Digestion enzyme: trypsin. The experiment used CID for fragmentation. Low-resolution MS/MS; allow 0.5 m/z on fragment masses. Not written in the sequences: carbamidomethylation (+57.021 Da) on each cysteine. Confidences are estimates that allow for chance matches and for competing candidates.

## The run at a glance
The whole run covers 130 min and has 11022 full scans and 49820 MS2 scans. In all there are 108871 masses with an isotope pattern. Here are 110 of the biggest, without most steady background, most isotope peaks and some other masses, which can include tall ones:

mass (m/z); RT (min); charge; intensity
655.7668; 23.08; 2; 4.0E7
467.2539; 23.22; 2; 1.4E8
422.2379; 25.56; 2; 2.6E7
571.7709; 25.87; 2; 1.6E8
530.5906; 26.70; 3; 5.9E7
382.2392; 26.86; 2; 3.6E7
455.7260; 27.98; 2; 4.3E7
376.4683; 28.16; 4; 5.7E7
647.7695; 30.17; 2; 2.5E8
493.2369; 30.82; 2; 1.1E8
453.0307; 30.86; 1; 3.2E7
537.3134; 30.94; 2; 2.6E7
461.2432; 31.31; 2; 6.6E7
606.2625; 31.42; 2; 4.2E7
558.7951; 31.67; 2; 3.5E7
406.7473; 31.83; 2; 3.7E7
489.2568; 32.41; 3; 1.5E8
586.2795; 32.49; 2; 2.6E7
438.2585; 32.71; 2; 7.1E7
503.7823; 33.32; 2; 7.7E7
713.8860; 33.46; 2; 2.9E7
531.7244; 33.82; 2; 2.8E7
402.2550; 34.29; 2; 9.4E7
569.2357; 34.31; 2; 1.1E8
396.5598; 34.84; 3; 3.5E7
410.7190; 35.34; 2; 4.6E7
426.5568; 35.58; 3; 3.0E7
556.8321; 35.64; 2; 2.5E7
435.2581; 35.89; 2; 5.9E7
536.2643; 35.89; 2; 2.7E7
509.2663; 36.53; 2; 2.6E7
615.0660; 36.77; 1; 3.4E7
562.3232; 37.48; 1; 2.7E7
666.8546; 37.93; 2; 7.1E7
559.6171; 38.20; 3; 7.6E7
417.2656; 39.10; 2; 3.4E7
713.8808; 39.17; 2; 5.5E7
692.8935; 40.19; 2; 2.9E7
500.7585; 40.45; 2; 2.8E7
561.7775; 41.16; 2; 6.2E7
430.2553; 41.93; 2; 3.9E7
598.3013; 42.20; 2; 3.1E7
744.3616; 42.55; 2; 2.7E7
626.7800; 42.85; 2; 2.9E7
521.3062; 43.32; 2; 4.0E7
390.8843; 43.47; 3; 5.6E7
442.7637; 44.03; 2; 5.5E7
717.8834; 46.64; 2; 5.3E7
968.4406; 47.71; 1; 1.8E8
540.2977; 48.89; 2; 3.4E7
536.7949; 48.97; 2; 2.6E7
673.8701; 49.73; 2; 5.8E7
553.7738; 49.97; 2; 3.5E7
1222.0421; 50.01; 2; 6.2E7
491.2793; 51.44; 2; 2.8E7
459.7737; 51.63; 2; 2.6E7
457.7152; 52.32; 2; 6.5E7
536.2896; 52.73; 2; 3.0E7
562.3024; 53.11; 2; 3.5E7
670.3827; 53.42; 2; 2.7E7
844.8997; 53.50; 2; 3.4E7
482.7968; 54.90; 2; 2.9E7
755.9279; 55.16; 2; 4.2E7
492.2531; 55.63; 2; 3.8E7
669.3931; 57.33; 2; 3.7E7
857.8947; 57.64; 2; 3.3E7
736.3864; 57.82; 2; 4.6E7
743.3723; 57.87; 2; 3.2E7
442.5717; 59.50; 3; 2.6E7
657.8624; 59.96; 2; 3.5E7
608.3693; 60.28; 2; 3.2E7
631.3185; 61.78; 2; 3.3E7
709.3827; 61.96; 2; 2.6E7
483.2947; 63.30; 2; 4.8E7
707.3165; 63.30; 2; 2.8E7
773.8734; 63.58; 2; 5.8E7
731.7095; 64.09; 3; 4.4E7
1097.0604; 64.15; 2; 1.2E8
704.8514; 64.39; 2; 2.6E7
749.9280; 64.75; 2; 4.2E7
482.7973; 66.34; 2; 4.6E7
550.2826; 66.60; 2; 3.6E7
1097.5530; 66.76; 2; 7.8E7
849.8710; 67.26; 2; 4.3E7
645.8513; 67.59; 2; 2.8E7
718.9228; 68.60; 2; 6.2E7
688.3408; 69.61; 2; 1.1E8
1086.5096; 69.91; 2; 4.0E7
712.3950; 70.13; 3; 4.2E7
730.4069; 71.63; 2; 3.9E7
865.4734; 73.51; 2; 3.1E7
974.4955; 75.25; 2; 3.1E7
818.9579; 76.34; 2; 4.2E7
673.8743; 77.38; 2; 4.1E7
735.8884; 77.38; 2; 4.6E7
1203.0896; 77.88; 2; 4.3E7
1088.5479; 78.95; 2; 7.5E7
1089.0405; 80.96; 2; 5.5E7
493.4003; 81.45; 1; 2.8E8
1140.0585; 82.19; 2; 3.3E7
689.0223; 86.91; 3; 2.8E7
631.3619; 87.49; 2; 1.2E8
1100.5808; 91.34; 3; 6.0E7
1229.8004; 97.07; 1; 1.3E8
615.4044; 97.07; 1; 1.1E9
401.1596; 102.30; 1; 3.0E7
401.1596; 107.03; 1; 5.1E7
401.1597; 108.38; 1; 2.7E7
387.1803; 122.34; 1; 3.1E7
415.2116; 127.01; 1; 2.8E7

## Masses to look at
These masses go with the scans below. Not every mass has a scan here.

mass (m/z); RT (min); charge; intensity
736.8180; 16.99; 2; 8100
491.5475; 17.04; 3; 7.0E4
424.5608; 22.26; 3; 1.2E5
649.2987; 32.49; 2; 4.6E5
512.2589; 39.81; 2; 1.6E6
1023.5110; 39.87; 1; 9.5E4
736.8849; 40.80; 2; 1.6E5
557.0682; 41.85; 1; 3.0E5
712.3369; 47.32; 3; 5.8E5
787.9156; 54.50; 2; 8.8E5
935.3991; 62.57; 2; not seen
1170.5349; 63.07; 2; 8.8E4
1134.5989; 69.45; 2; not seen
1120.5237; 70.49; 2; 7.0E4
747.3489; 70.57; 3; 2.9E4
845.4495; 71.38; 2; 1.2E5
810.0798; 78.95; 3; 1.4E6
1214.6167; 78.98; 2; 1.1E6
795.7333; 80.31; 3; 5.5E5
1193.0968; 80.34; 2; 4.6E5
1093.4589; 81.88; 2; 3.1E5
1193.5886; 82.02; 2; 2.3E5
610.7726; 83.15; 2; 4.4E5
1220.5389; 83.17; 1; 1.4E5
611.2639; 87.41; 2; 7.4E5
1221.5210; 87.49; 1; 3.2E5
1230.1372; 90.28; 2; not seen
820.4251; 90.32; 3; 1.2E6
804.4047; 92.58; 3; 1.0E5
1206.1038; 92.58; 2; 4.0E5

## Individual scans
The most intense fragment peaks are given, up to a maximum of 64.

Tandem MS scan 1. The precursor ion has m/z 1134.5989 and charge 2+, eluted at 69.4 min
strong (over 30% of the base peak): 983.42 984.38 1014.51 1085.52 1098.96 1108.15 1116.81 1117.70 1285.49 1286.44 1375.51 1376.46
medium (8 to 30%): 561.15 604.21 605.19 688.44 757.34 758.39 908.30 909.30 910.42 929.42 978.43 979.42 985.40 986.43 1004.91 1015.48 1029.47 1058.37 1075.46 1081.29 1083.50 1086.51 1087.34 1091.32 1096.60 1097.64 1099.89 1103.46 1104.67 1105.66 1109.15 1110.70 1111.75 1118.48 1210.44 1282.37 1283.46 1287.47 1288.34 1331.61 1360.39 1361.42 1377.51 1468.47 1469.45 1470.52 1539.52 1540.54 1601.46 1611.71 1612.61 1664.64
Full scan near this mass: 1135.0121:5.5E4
Sequence: IQVVERGFENLPEPVDVTAR, tentative
Ion assignments: [(561.15, "y5"), (757.34, "y7"), (758.39, "y7 isotope"), (929.42, "b8"), (983.42, "y9"), (984.38, "y9 isotope"), (1014.51, "y18^2"), (1058.37, "b9"), (1096.60, "y10"), (1097.64, "y10 isotope"), (1210.44, "y11"), (1285.49, "b11"), (1286.44, "b11 isotope")]

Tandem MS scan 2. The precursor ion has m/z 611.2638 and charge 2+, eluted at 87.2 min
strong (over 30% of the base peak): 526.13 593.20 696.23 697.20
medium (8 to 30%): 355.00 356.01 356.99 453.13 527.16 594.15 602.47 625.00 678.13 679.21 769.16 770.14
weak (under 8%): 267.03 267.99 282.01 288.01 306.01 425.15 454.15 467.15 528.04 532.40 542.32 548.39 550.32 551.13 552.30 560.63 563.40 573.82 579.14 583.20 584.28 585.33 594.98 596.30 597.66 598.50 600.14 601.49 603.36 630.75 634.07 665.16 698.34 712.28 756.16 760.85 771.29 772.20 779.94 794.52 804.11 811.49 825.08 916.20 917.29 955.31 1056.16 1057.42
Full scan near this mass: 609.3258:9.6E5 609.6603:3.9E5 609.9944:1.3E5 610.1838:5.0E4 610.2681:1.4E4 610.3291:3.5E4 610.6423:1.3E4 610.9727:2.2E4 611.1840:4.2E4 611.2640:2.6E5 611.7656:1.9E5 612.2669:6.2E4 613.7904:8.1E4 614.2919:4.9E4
Sequence: ASFFGWN(deam)GSTF, firm
Ion assignments: [(267.03, "y2"), (288.01, "b3-H2O"), (306.01, "b3"), (425.15, "a4"), (453.13, "b4"), (454.15, "b4 isotope"), (526.13, "y5"), (527.16, "y5 isotope"), (602.47, "prec-H2O^2"), (678.13, "b6-H2O"), (696.23, "b6"), (697.20, "b6 isotope"), (712.28, "y6"), (769.16, "y7"), (770.14, "y7 isotope"), (916.20, "y8"), (955.31, "b9")]

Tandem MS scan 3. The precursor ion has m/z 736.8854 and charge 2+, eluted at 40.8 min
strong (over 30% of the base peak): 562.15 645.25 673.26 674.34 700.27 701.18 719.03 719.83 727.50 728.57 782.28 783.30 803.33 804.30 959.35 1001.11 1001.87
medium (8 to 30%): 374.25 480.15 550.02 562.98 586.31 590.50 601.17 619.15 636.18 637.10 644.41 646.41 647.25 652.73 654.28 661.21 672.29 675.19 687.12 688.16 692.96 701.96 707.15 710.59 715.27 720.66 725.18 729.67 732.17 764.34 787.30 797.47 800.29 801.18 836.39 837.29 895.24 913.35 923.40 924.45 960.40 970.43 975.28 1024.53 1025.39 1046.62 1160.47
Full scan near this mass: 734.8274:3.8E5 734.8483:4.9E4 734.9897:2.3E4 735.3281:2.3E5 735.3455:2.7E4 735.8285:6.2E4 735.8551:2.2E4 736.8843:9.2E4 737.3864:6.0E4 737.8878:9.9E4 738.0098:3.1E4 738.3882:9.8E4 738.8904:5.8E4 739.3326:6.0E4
Sequence: AITYTSYPSTLQK, firm
Ion assignments: [(619.15, "b6-H2O"), (645.25, "y11^2"), (673.26, "y6"), (674.34, "y6 isotope"), (727.50, "prec-H2O^2"), (782.28, "b7-H2O"), (800.29, "b7"), (836.39, "y7"), (923.40, "y8"), (924.45, "y8 isotope"), (1024.53, "y9")]

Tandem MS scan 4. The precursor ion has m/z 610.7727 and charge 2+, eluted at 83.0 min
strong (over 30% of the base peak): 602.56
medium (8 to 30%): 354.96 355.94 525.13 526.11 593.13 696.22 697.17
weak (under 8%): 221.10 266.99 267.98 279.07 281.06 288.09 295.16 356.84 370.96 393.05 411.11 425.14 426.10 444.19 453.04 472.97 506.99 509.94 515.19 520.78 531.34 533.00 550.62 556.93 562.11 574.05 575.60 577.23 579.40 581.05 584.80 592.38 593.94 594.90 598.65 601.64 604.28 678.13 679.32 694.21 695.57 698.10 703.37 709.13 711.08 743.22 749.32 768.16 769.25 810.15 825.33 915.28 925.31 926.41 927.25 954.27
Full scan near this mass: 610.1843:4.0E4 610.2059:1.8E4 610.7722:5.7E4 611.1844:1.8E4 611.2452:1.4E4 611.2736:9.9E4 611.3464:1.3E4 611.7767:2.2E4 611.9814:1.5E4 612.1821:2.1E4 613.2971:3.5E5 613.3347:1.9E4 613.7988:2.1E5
Compared with scan 2, the neutral mass is about 0.98 Da lighter. The peaks in common include that scan's b4, b6 and y2.
Sequence: ASFFGWNGSTF, firm
Ion assignments: [(266.99, "y2"), (453.04, "b4"), (525.13, "y5"), (526.11, "y5 isotope"), (601.64, "prec-H2O^2"), (602.56, "prec-NH3^2"), (678.13, "b6-H2O"), (679.32, "b6-H2O isotope"), (696.22, "b6"), (697.17, "b6 isotope"), (768.16, "y7"), (810.15, "b7"), (915.28, "y8")]

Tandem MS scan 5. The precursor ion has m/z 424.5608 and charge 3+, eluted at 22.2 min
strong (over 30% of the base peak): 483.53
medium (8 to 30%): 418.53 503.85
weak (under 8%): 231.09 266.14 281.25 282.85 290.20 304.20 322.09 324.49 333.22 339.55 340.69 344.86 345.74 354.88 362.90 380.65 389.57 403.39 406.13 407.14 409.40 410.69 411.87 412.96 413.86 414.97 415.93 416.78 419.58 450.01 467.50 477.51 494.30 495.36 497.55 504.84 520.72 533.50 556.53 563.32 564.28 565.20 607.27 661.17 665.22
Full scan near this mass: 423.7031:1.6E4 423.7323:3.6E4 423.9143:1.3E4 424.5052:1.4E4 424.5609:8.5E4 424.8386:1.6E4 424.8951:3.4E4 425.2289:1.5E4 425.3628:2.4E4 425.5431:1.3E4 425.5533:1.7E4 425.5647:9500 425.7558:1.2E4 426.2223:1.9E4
Sequence: KHPMLTNQFR, firm
Ion assignments: [(322.09, "y2"), (333.22, "y5^2"), (418.53, "prec-H2O^3"), (450.01, "y3"), (503.85, "y8^2"), (564.28, "y4"), (565.20, "y4 isotope")]

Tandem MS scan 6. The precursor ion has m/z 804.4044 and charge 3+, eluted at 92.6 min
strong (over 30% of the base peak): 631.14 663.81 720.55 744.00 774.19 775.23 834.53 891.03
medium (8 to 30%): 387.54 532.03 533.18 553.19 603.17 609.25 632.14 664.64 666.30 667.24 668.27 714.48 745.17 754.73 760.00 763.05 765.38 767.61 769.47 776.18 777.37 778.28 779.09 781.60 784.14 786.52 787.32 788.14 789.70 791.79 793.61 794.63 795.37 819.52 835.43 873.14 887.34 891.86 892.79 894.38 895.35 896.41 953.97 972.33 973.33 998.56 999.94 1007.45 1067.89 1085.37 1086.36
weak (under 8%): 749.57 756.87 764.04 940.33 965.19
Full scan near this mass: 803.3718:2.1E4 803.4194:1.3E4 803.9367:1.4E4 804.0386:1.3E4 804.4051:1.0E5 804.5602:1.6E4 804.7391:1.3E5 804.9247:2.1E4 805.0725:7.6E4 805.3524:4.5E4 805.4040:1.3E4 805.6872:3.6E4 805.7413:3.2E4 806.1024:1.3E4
Sequence: (pyro)-QYADAVIEVLPTQLIPDDNEGK, good
Ion assignments: [(387.54, "y7^2"), (532.03, "b5"), (533.18, "b5 isotope"), (603.17, "a6"), (631.14, "b6"), (632.14, "b6 isotope"), (663.81, "y12^2"), (720.55, "y13^2"), (763.05, "b14^2"), (774.19, "y7"), (775.23, "y7 isotope"), (819.52, "b15^2"), (834.53, "y15^2"), (887.34, "y8"), (891.03, "y16^2"), (940.33, "y17^2"), (972.33, "b9"), (1085.37, "b10"), (1086.36, "b10 isotope")]

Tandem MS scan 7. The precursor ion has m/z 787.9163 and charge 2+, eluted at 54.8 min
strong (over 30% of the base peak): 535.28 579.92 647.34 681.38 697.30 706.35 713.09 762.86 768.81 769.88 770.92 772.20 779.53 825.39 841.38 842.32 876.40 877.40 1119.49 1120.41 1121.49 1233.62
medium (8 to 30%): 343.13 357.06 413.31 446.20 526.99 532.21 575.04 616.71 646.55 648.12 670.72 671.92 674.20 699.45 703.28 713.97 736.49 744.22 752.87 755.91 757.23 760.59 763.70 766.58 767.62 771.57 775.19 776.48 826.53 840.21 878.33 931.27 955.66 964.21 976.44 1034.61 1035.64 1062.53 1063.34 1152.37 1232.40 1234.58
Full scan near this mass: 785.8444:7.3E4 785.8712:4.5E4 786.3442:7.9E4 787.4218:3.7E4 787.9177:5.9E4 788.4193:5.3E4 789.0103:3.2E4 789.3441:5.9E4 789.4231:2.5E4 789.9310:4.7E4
Sequence: VN(deam)QIGSVTESIEAVK, fair; VNQ(deam)IGSVTESIEAVK, speculative
Ion assignments (first sequence): [(343.13, "b3"), (446.20, "y4"), (646.55, "y6"), (699.45, "b7"), (775.19, "y7"), (876.40, "y8"), (877.40, "y8 isotope"), (1062.53, "y10"), (1063.34, "y10 isotope"), (1119.49, "y11"), (1120.41, "y11 isotope")]

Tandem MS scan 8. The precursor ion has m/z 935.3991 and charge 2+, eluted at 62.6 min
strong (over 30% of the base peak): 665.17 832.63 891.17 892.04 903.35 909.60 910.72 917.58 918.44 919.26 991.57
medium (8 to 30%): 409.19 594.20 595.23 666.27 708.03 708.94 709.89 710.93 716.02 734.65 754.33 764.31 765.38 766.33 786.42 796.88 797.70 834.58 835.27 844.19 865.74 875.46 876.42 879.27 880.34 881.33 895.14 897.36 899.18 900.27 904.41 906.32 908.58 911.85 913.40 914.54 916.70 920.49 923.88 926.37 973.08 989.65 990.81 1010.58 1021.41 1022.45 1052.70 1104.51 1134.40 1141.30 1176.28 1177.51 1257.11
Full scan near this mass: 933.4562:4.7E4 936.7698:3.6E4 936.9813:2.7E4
Sequence: EFYQCDFDVAGQFDK isolated at M+1, tentative
Ion assignments: [(409.19, "y3"), (594.20, "y5"), (665.17, "y6"), (666.27, "y6 isotope"), (764.31, "y7"), (796.88, "y13^2"), (879.27, "y8"), (880.34, "y8 isotope"), (1141.30, "y10")]

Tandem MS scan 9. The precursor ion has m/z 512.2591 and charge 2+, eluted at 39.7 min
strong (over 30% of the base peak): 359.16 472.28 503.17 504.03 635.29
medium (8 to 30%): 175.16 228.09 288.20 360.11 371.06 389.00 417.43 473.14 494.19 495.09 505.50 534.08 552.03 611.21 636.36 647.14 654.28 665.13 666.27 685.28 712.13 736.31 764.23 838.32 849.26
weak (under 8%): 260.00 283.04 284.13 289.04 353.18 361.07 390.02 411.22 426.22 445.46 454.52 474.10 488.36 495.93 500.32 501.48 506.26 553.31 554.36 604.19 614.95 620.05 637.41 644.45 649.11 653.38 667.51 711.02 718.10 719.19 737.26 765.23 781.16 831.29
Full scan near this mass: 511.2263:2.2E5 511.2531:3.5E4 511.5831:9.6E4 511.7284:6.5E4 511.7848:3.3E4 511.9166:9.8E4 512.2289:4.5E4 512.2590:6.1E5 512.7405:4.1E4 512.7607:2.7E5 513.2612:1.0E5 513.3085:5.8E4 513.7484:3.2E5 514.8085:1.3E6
Sequence: DGSEYIALR, firm
Ion assignments: [(175.16, "y1"), (260.00, "b3"), (288.20, "y2"), (359.16, "y3"), (360.11, "y3 isotope"), (371.06, "b4-H2O"), (389.00, "b4"), (390.02, "b4 isotope"), (472.28, "y4"), (473.14, "y4 isotope"), (503.17, "prec-H2O^2"), (534.08, "b5-H2O"), (552.03, "b5"), (635.29, "y5"), (636.36, "y5 isotope"), (647.14, "b6-H2O"), (665.13, "b6"), (718.10, "b7-H2O"), (736.31, "b7"), (737.26, "b7 isotope"), (764.23, "y6"), (765.23, "y6 isotope"), (831.29, "b8-H2O"), (849.26, "b8")]

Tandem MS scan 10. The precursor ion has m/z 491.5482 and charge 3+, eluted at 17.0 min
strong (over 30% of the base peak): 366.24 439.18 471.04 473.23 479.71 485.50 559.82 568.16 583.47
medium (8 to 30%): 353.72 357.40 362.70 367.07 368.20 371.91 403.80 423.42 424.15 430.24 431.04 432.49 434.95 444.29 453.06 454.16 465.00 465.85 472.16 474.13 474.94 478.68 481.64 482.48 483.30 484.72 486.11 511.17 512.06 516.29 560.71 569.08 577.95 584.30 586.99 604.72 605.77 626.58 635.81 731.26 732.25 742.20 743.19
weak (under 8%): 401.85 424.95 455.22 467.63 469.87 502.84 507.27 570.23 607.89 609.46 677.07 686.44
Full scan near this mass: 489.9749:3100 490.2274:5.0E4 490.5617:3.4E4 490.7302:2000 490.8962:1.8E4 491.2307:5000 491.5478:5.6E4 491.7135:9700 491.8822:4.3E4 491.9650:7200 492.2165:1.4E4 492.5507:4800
Sequence: TTEHGSEYGSGYGK, firm
Ion assignments: [(366.24, "y7^2"), (424.15, "y4"), (453.06, "b8^2"), (481.64, "b9^2"), (485.50, "prec-H2O^3"), (502.84, "y10^2"), (511.17, "y5"), (568.16, "y6"), (569.08, "y6 isotope"), (686.44, "y13^2"), (731.26, "y7"), (742.20, "b7"), (743.19, "b7 isotope")]

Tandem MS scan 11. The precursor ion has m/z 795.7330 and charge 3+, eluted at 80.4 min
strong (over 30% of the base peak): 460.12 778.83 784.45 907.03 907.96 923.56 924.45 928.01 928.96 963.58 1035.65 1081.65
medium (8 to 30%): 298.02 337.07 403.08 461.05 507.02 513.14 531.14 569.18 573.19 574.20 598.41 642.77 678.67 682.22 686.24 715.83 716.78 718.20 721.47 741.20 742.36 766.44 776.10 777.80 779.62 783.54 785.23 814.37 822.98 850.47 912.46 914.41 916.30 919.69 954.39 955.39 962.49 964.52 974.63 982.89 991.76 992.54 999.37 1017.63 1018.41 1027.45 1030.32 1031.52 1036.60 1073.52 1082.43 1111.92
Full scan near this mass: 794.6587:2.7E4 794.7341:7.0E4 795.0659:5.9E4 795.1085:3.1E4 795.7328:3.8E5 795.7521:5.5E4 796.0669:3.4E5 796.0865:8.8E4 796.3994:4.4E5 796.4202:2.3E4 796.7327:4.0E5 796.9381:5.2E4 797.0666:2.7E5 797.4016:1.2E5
Sequence: DTVSQPINVTCEVQQLLGNNR, good
Ion assignments: [(298.02, "b3-H2O"), (403.08, "y3 or b4"), (460.12, "y4"), (461.05, "y4 isotope"), (513.14, "b5-H2O"), (531.14, "b5"), (573.19, "y5"), (686.24, "y6"), (741.20, "b7"), (814.37, "y7"), (822.98, "y14^2"), (850.47, "b15^2"), (907.03, "b16^2"), (928.01, "y16^2"), (954.39, "b9"), (955.39, "b9 isotope"), (963.58, "b17^2"), (1035.65, "y18^2")]

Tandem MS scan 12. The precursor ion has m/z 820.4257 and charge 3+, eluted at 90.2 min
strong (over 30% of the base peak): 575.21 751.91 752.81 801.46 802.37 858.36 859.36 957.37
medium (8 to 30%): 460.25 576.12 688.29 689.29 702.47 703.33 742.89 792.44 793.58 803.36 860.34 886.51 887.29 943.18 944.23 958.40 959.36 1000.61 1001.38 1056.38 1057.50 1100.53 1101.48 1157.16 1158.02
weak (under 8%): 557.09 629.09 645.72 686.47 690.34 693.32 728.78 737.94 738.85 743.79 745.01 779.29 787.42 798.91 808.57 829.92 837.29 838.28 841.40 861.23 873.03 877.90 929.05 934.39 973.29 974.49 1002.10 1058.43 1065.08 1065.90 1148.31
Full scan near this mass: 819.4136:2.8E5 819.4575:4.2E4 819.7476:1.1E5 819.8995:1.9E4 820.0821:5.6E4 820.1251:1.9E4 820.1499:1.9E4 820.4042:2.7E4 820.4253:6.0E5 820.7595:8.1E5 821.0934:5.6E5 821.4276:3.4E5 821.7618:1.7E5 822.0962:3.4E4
Sequence: EAMDKGELVSDDLVVGIIDEALK, firm
Ion assignments: [(460.25, "y4"), (575.21, "y5 or b5"), (645.72, "b12^2"), (688.29, "y6"), (689.29, "y6 isotope"), (702.47, "b13^2"), (742.89, "b14-H2O^2"), (751.91, "b14^2"), (792.44, "b15-H2O^2"), (801.46, "y7 or b15^2"), (829.92, "b16^2"), (858.36, "y8"), (859.36, "y8 isotope"), (886.51, "b17^2"), (943.18, "y18^2 or b18^2"), (957.37, "y9"), (958.40, "y9 isotope"), (973.29, "b9"), (974.49, "b9 isotope"), (1000.61, "b19^2"), (1100.53, "b21^2"), (1157.16, "b22^2")]

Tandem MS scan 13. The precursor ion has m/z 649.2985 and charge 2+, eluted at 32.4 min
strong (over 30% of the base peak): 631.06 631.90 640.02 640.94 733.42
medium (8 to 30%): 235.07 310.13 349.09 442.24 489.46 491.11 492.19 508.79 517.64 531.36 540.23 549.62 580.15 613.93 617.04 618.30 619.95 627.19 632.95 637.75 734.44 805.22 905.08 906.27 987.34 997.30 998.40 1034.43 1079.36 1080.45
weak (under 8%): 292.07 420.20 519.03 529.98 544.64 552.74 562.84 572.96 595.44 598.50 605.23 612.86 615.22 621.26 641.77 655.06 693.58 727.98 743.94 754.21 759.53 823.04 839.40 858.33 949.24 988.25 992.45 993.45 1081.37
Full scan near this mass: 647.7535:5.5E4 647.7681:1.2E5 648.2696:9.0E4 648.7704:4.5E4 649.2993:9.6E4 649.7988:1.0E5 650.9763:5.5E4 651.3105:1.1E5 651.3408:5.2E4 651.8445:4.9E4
Sequence: AFSSGDLEAADSK, firm
Ion assignments: [(349.09, "y3"), (420.20, "y4"), (491.11, "y5"), (540.23, "y11^2"), (613.93, "y12^2"), (619.95, "y6"), (640.02, "prec-H2O^2"), (733.42, "y7"), (734.44, "y7 isotope"), (905.08, "y9"), (949.24, "b10"), (992.45, "y10"), (1079.36, "y11")]

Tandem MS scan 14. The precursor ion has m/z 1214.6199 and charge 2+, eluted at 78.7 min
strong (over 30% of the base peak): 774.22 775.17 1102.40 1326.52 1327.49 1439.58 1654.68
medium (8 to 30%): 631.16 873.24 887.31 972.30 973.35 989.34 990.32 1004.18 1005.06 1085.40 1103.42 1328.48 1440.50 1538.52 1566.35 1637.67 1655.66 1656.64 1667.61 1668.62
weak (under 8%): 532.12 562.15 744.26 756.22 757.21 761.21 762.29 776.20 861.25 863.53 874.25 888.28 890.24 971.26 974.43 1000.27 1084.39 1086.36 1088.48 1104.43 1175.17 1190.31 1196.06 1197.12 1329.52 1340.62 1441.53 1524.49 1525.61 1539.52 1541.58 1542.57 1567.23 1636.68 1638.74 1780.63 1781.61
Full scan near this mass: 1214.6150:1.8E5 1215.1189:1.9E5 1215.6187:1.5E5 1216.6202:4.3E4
Relative to scan 6, the neutral mass is about 17.03 Da heavier. Recurring here: scan 6's y7 and y8. Moved by the same mass: that scan's b9 to 989.34, b10 to 1102.40.
Sequence: QYADAVIEVLPTQLIPDDNEGK, good
Ion assignments: [(532.12, "b5-NH3"), (562.15, "y5"), (631.16, "b6-NH3"), (744.26, "b7-NH3"), (756.22, "y7-H2O"), (761.21, "b7"), (774.22, "y7"), (775.17, "y7 isotope"), (873.24, "b8-NH3"), (874.25, "b8-NH3 isotope"), (887.31, "y8"), (888.28, "y8 isotope"), (890.24, "b8"), (971.26, "b9-H2O"), (972.30, "b9-NH3"), (973.35, "b9-NH3 isotope"), (989.34, "b9"), (990.32, "b9 isotope"), (1000.27, "y9"), (1084.39, "b10-H2O"), (1085.40, "b10-NH3"), (1086.36, "b10-NH3 isotope"), (1102.40, "b10"), (1103.42, "b10 isotope"), (1326.52, "y12"), (1327.49, "y12 isotope"), (1439.58, "y13"), (1440.50, "y13 isotope"), (1538.52, "y14"), (1539.52, "y14 isotope"), (1541.58, "b14"), (1542.57, "b14 isotope"), (1636.68, "b15-H2O"), (1637.67, "b15-NH3"), (1638.74, "b15-NH3 isotope"), (1654.68, "b15"), (1655.66, "b15 isotope"), (1667.61, "y15"), (1668.62, "y15 isotope")]

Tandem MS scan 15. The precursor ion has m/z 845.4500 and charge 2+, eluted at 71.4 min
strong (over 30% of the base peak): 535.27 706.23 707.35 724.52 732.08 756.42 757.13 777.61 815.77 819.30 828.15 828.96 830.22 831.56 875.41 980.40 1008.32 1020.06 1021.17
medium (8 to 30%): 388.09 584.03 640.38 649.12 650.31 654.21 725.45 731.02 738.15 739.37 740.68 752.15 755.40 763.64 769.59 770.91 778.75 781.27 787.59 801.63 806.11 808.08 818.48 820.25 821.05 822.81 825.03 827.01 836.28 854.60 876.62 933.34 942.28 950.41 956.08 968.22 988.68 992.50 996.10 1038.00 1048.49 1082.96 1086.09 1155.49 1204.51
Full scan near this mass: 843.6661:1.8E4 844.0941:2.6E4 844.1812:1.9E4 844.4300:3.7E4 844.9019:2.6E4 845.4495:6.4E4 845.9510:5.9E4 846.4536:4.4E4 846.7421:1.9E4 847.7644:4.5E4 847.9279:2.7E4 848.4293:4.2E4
Sequence: LNSELLSNLGNFVNR, firm
Ion assignments: [(388.09, "y3"), (535.27, "y4"), (649.12, "y5"), (706.23, "y6"), (707.35, "y6 isotope"), (732.08, "y13^2"), (757.13, "b7"), (819.30, "y7"), (820.25, "y7 isotope"), (836.28, "prec-H2O^2"), (933.34, "y8"), (1155.49, "b11")]

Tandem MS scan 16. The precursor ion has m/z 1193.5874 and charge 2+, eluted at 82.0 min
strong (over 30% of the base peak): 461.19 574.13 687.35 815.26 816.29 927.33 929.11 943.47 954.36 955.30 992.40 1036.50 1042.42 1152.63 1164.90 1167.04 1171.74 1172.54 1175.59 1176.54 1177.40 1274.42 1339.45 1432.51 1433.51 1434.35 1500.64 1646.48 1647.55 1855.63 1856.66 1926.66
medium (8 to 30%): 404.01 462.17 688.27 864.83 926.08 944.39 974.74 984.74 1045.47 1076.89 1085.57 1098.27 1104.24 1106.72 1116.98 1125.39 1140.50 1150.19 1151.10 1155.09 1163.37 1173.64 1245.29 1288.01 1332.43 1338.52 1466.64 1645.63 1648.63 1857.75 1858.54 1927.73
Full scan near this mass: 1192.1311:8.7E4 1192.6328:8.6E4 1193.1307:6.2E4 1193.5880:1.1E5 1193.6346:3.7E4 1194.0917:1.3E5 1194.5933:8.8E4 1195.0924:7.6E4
Sequence: DTVSQPINVTCEVQQLLGN(deam)NR, tentative; DTVSQPINVTCEVQQLLGNN(deam)R, tentative
Ion assignments (first sequence): [(404.01, "y3"), (461.19, "y4"), (462.17, "y4 isotope"), (574.13, "y5"), (687.35, "y6"), (815.26, "y7"), (943.47, "y8"), (944.39, "y8 isotope"), (954.36, "b9"), (992.40, "y17^2"), (1042.42, "y9"), (1085.57, "y19^2"), (1171.74, "y10"), (1432.51, "y12"), (1433.51, "y12 isotope"), (1645.63, "y14"), (1646.48, "y14 isotope"), (1855.63, "y16")]

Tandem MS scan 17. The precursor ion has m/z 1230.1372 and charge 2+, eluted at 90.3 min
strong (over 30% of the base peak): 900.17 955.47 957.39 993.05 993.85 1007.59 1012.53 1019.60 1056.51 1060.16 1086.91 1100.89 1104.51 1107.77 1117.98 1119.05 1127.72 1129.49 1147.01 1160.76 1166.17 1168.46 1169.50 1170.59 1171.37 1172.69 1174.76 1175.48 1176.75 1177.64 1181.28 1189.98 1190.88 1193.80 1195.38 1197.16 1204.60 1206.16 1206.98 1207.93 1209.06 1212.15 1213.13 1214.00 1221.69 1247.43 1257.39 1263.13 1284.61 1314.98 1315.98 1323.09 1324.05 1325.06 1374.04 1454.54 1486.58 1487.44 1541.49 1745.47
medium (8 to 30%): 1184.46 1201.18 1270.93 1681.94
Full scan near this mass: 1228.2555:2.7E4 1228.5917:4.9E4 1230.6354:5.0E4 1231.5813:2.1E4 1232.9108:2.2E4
Sequence: EAMDKGELVSDDLVVGIIDEALK, good
Ion assignments: [(957.39, "y9"), (1056.51, "y10"), (1169.50, "y11"), (1284.61, "y12"), (1486.58, "y14"), (1487.44, "y14 isotope")]

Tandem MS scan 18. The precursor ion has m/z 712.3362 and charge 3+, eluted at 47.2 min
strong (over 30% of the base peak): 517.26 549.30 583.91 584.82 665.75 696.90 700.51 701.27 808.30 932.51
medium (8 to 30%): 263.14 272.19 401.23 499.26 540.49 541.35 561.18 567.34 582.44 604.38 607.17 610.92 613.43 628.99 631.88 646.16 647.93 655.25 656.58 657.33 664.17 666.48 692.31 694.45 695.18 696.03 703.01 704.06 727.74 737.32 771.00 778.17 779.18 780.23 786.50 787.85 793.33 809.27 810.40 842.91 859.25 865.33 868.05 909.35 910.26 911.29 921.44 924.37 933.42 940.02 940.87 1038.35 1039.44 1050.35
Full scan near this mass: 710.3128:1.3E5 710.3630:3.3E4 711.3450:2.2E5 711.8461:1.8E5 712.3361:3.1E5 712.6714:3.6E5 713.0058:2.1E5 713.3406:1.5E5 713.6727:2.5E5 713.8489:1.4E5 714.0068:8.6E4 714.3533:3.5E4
Sequence: HTPGTFTNQLQTTFCEPR, good
Ion assignments: [(272.19, "y2"), (401.23, "y3"), (549.30, "b10^2"), (561.18, "y4"), (613.43, "b11^2"), (787.85, "b14^2"), (868.05, "b15^2"), (910.26, "y7"), (911.29, "y7 isotope"), (932.51, "b16^2"), (1038.35, "y8"), (1039.44, "y8 isotope")]

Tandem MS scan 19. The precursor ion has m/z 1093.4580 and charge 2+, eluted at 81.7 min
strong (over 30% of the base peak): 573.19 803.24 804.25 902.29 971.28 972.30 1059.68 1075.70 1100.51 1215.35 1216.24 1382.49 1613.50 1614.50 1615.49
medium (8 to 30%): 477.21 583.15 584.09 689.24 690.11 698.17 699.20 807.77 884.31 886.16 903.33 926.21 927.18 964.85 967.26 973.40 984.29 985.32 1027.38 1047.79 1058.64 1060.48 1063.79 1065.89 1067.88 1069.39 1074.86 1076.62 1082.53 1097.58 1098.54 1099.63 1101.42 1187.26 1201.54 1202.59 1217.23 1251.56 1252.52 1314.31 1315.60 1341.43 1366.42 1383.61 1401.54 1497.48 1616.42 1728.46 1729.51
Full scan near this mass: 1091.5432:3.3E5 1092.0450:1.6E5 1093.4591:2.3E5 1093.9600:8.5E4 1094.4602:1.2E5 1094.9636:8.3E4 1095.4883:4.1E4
Sequence: AWEADPDSVDESWDNFFR, firm
Ion assignments: [(573.19, "b5"), (583.15, "y4"), (584.09, "y4 isotope"), (698.17, "y5"), (884.31, "y6"), (964.85, "y16^2"), (971.28, "y7 or b9"), (1100.51, "y8"), (1101.42, "y8 isotope"), (1215.35, "y9"), (1216.24, "y9 isotope"), (1401.54, "y11"), (1613.50, "y13"), (1614.50, "y13 isotope"), (1728.46, "y14"), (1729.51, "y14 isotope")]

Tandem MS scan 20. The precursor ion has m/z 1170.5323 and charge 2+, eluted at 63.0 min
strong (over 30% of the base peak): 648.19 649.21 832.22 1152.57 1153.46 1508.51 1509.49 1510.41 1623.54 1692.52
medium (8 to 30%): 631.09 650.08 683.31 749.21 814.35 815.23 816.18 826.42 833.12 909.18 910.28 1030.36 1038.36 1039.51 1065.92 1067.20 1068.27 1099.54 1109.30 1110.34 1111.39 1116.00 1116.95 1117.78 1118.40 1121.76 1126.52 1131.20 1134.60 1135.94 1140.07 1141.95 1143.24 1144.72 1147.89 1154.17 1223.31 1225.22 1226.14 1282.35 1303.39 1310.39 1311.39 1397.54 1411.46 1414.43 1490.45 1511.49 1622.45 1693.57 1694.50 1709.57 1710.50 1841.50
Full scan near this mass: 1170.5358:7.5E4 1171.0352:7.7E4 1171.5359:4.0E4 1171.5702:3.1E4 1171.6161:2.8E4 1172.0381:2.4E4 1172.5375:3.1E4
Sequence: PAIFAMSNPTSNAECTPADAFK, firm
Ion assignments: [(631.09, "b6"), (648.19, "y6"), (649.21, "y6 isotope"), (749.21, "y7"), (815.23, "b8-NH3"), (816.18, "b8-NH3 isotope"), (832.22, "b8"), (833.12, "b8 isotope"), (909.18, "y8"), (910.28, "y8 isotope"), (1030.36, "b10"), (1038.36, "y9"), (1109.30, "y10"), (1110.34, "y10 isotope"), (1121.76, "y21^2"), (1223.31, "y11"), (1310.39, "y12"), (1311.39, "y12 isotope"), (1411.46, "y13"), (1414.43, "b14-NH3"), (1490.45, "y14-H2O"), (1508.51, "y14"), (1509.49, "y14 isotope"), (1622.45, "y15"), (1692.52, "b16"), (1693.57, "b16 isotope"), (1709.57, "y16"), (1710.50, "y16 isotope")]

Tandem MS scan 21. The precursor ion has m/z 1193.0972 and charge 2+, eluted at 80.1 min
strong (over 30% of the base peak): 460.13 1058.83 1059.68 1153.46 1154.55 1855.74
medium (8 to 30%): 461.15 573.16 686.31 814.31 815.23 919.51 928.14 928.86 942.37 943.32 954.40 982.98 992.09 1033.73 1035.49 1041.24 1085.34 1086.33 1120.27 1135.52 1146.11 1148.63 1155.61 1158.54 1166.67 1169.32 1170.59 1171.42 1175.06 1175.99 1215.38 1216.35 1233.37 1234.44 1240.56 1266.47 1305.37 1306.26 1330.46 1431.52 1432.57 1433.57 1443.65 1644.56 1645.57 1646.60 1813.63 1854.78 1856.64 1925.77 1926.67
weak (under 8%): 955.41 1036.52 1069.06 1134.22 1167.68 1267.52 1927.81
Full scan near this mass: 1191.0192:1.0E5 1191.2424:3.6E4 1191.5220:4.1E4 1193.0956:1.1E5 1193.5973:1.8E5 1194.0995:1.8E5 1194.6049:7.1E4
The same neutral mass as scan 11, at another charge and at about the same time. The peaks in common include that scan's b9, y4, y5, y6, y7, y16^2 and y18^2.
Sequence: DTVSQPINVTCEVQQLLGNNR, firm
Ion assignments: [(460.13, "y4"), (461.15, "y4 isotope"), (573.16, "y5"), (686.31, "y6"), (814.31, "y7"), (815.23, "y7 isotope"), (928.14, "y16^2"), (942.37, "y8"), (954.40, "b9"), (955.41, "b9 isotope"), (982.98, "y17-H2O^2"), (992.09, "y17^2"), (1035.49, "y18^2"), (1135.52, "y20^2"), (1153.46, "y10-NH3"), (1154.55, "y10-NH3 isotope"), (1170.59, "y10"), (1215.38, "b11"), (1216.35, "b11 isotope"), (1330.46, "y11"), (1431.52, "y12"), (1432.57, "y12 isotope"), (1443.65, "b13"), (1644.56, "y14"), (1645.57, "y14 isotope"), (1854.78, "y16"), (1855.74, "y16 isotope"), (1925.77, "b17")]

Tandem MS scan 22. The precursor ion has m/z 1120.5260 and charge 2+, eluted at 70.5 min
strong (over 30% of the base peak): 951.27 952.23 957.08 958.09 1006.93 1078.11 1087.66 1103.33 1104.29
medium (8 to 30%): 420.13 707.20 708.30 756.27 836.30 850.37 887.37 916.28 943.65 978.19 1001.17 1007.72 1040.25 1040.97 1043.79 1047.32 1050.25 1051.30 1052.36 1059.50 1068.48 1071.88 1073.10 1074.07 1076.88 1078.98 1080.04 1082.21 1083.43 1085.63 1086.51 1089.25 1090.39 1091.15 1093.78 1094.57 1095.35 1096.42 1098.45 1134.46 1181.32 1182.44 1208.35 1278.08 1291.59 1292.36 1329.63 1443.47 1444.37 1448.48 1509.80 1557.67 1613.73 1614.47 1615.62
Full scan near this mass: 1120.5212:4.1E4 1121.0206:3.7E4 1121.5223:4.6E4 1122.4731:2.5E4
Sequence: VELGDLGNNFMVDESSLGESK, good
Ion assignments: [(420.13, "y4"), (707.20, "y7"), (836.30, "y8"), (951.27, "y9"), (1006.93, "y19^2"), (1050.25, "y10"), (1059.50, "b10"), (1181.32, "y11"), (1613.73, "y15")]

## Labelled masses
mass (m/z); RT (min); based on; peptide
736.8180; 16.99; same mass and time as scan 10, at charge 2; TTEHGSEYGSGYGK
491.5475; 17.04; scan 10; TTEHGSEYGSGYGK
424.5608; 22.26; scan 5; KHPMLTNQFR
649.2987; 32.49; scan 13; AFSSGDLEAADSK
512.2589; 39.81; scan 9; DGSEYIALR
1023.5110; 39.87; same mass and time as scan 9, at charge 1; DGSEYIALR
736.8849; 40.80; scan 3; AITYTSYPSTLQK
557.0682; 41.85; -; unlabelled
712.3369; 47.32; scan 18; HTPGTFTNQLQTTFCEPR
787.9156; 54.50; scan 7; VN(deam)QIGSVTESIEAVK (site uncertain)
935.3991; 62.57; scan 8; EFYQCDFDVAGQFDK isolated at M+1 (only a guess)
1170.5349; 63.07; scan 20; PAIFAMSNPTSNAECTPADAFK
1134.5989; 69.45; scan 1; IQVVERGFENLPEPVDVTAR (uncertain)
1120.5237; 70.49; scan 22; VELGDLGNNFMVDESSLGESK
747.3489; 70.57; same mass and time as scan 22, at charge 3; VELGDLGNNFMVDESSLGESK
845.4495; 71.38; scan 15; LNSELLSNLGNFVNR
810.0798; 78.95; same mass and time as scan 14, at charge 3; QYADAVIEVLPTQLIPDDNEGK
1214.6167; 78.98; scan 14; QYADAVIEVLPTQLIPDDNEGK
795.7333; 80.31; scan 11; DTVSQPINVTCEVQQLLGNNR
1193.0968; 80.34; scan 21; DTVSQPINVTCEVQQLLGNNR
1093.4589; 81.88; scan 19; AWEADPDSVDESWDNFFR
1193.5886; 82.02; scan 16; DTVSQPINVTCEVQQLLGN(deam)NR (site uncertain)
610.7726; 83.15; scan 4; ASFFGWNGSTF
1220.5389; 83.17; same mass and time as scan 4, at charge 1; ASFFGWNGSTF
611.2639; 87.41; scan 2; ASFFGWN(deam)GSTF
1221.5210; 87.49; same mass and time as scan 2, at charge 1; ASFFGWN(deam)GSTF
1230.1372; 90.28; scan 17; EAMDKGELVSDDLVVGIIDEALK
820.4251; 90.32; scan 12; EAMDKGELVSDDLVVGIIDEALK
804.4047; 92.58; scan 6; (pyro)-QYADAVIEVLPTQLIPDDNEGK
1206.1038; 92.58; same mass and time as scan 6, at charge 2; (pyro)-QYADAVIEVLPTQLIPDDNEGK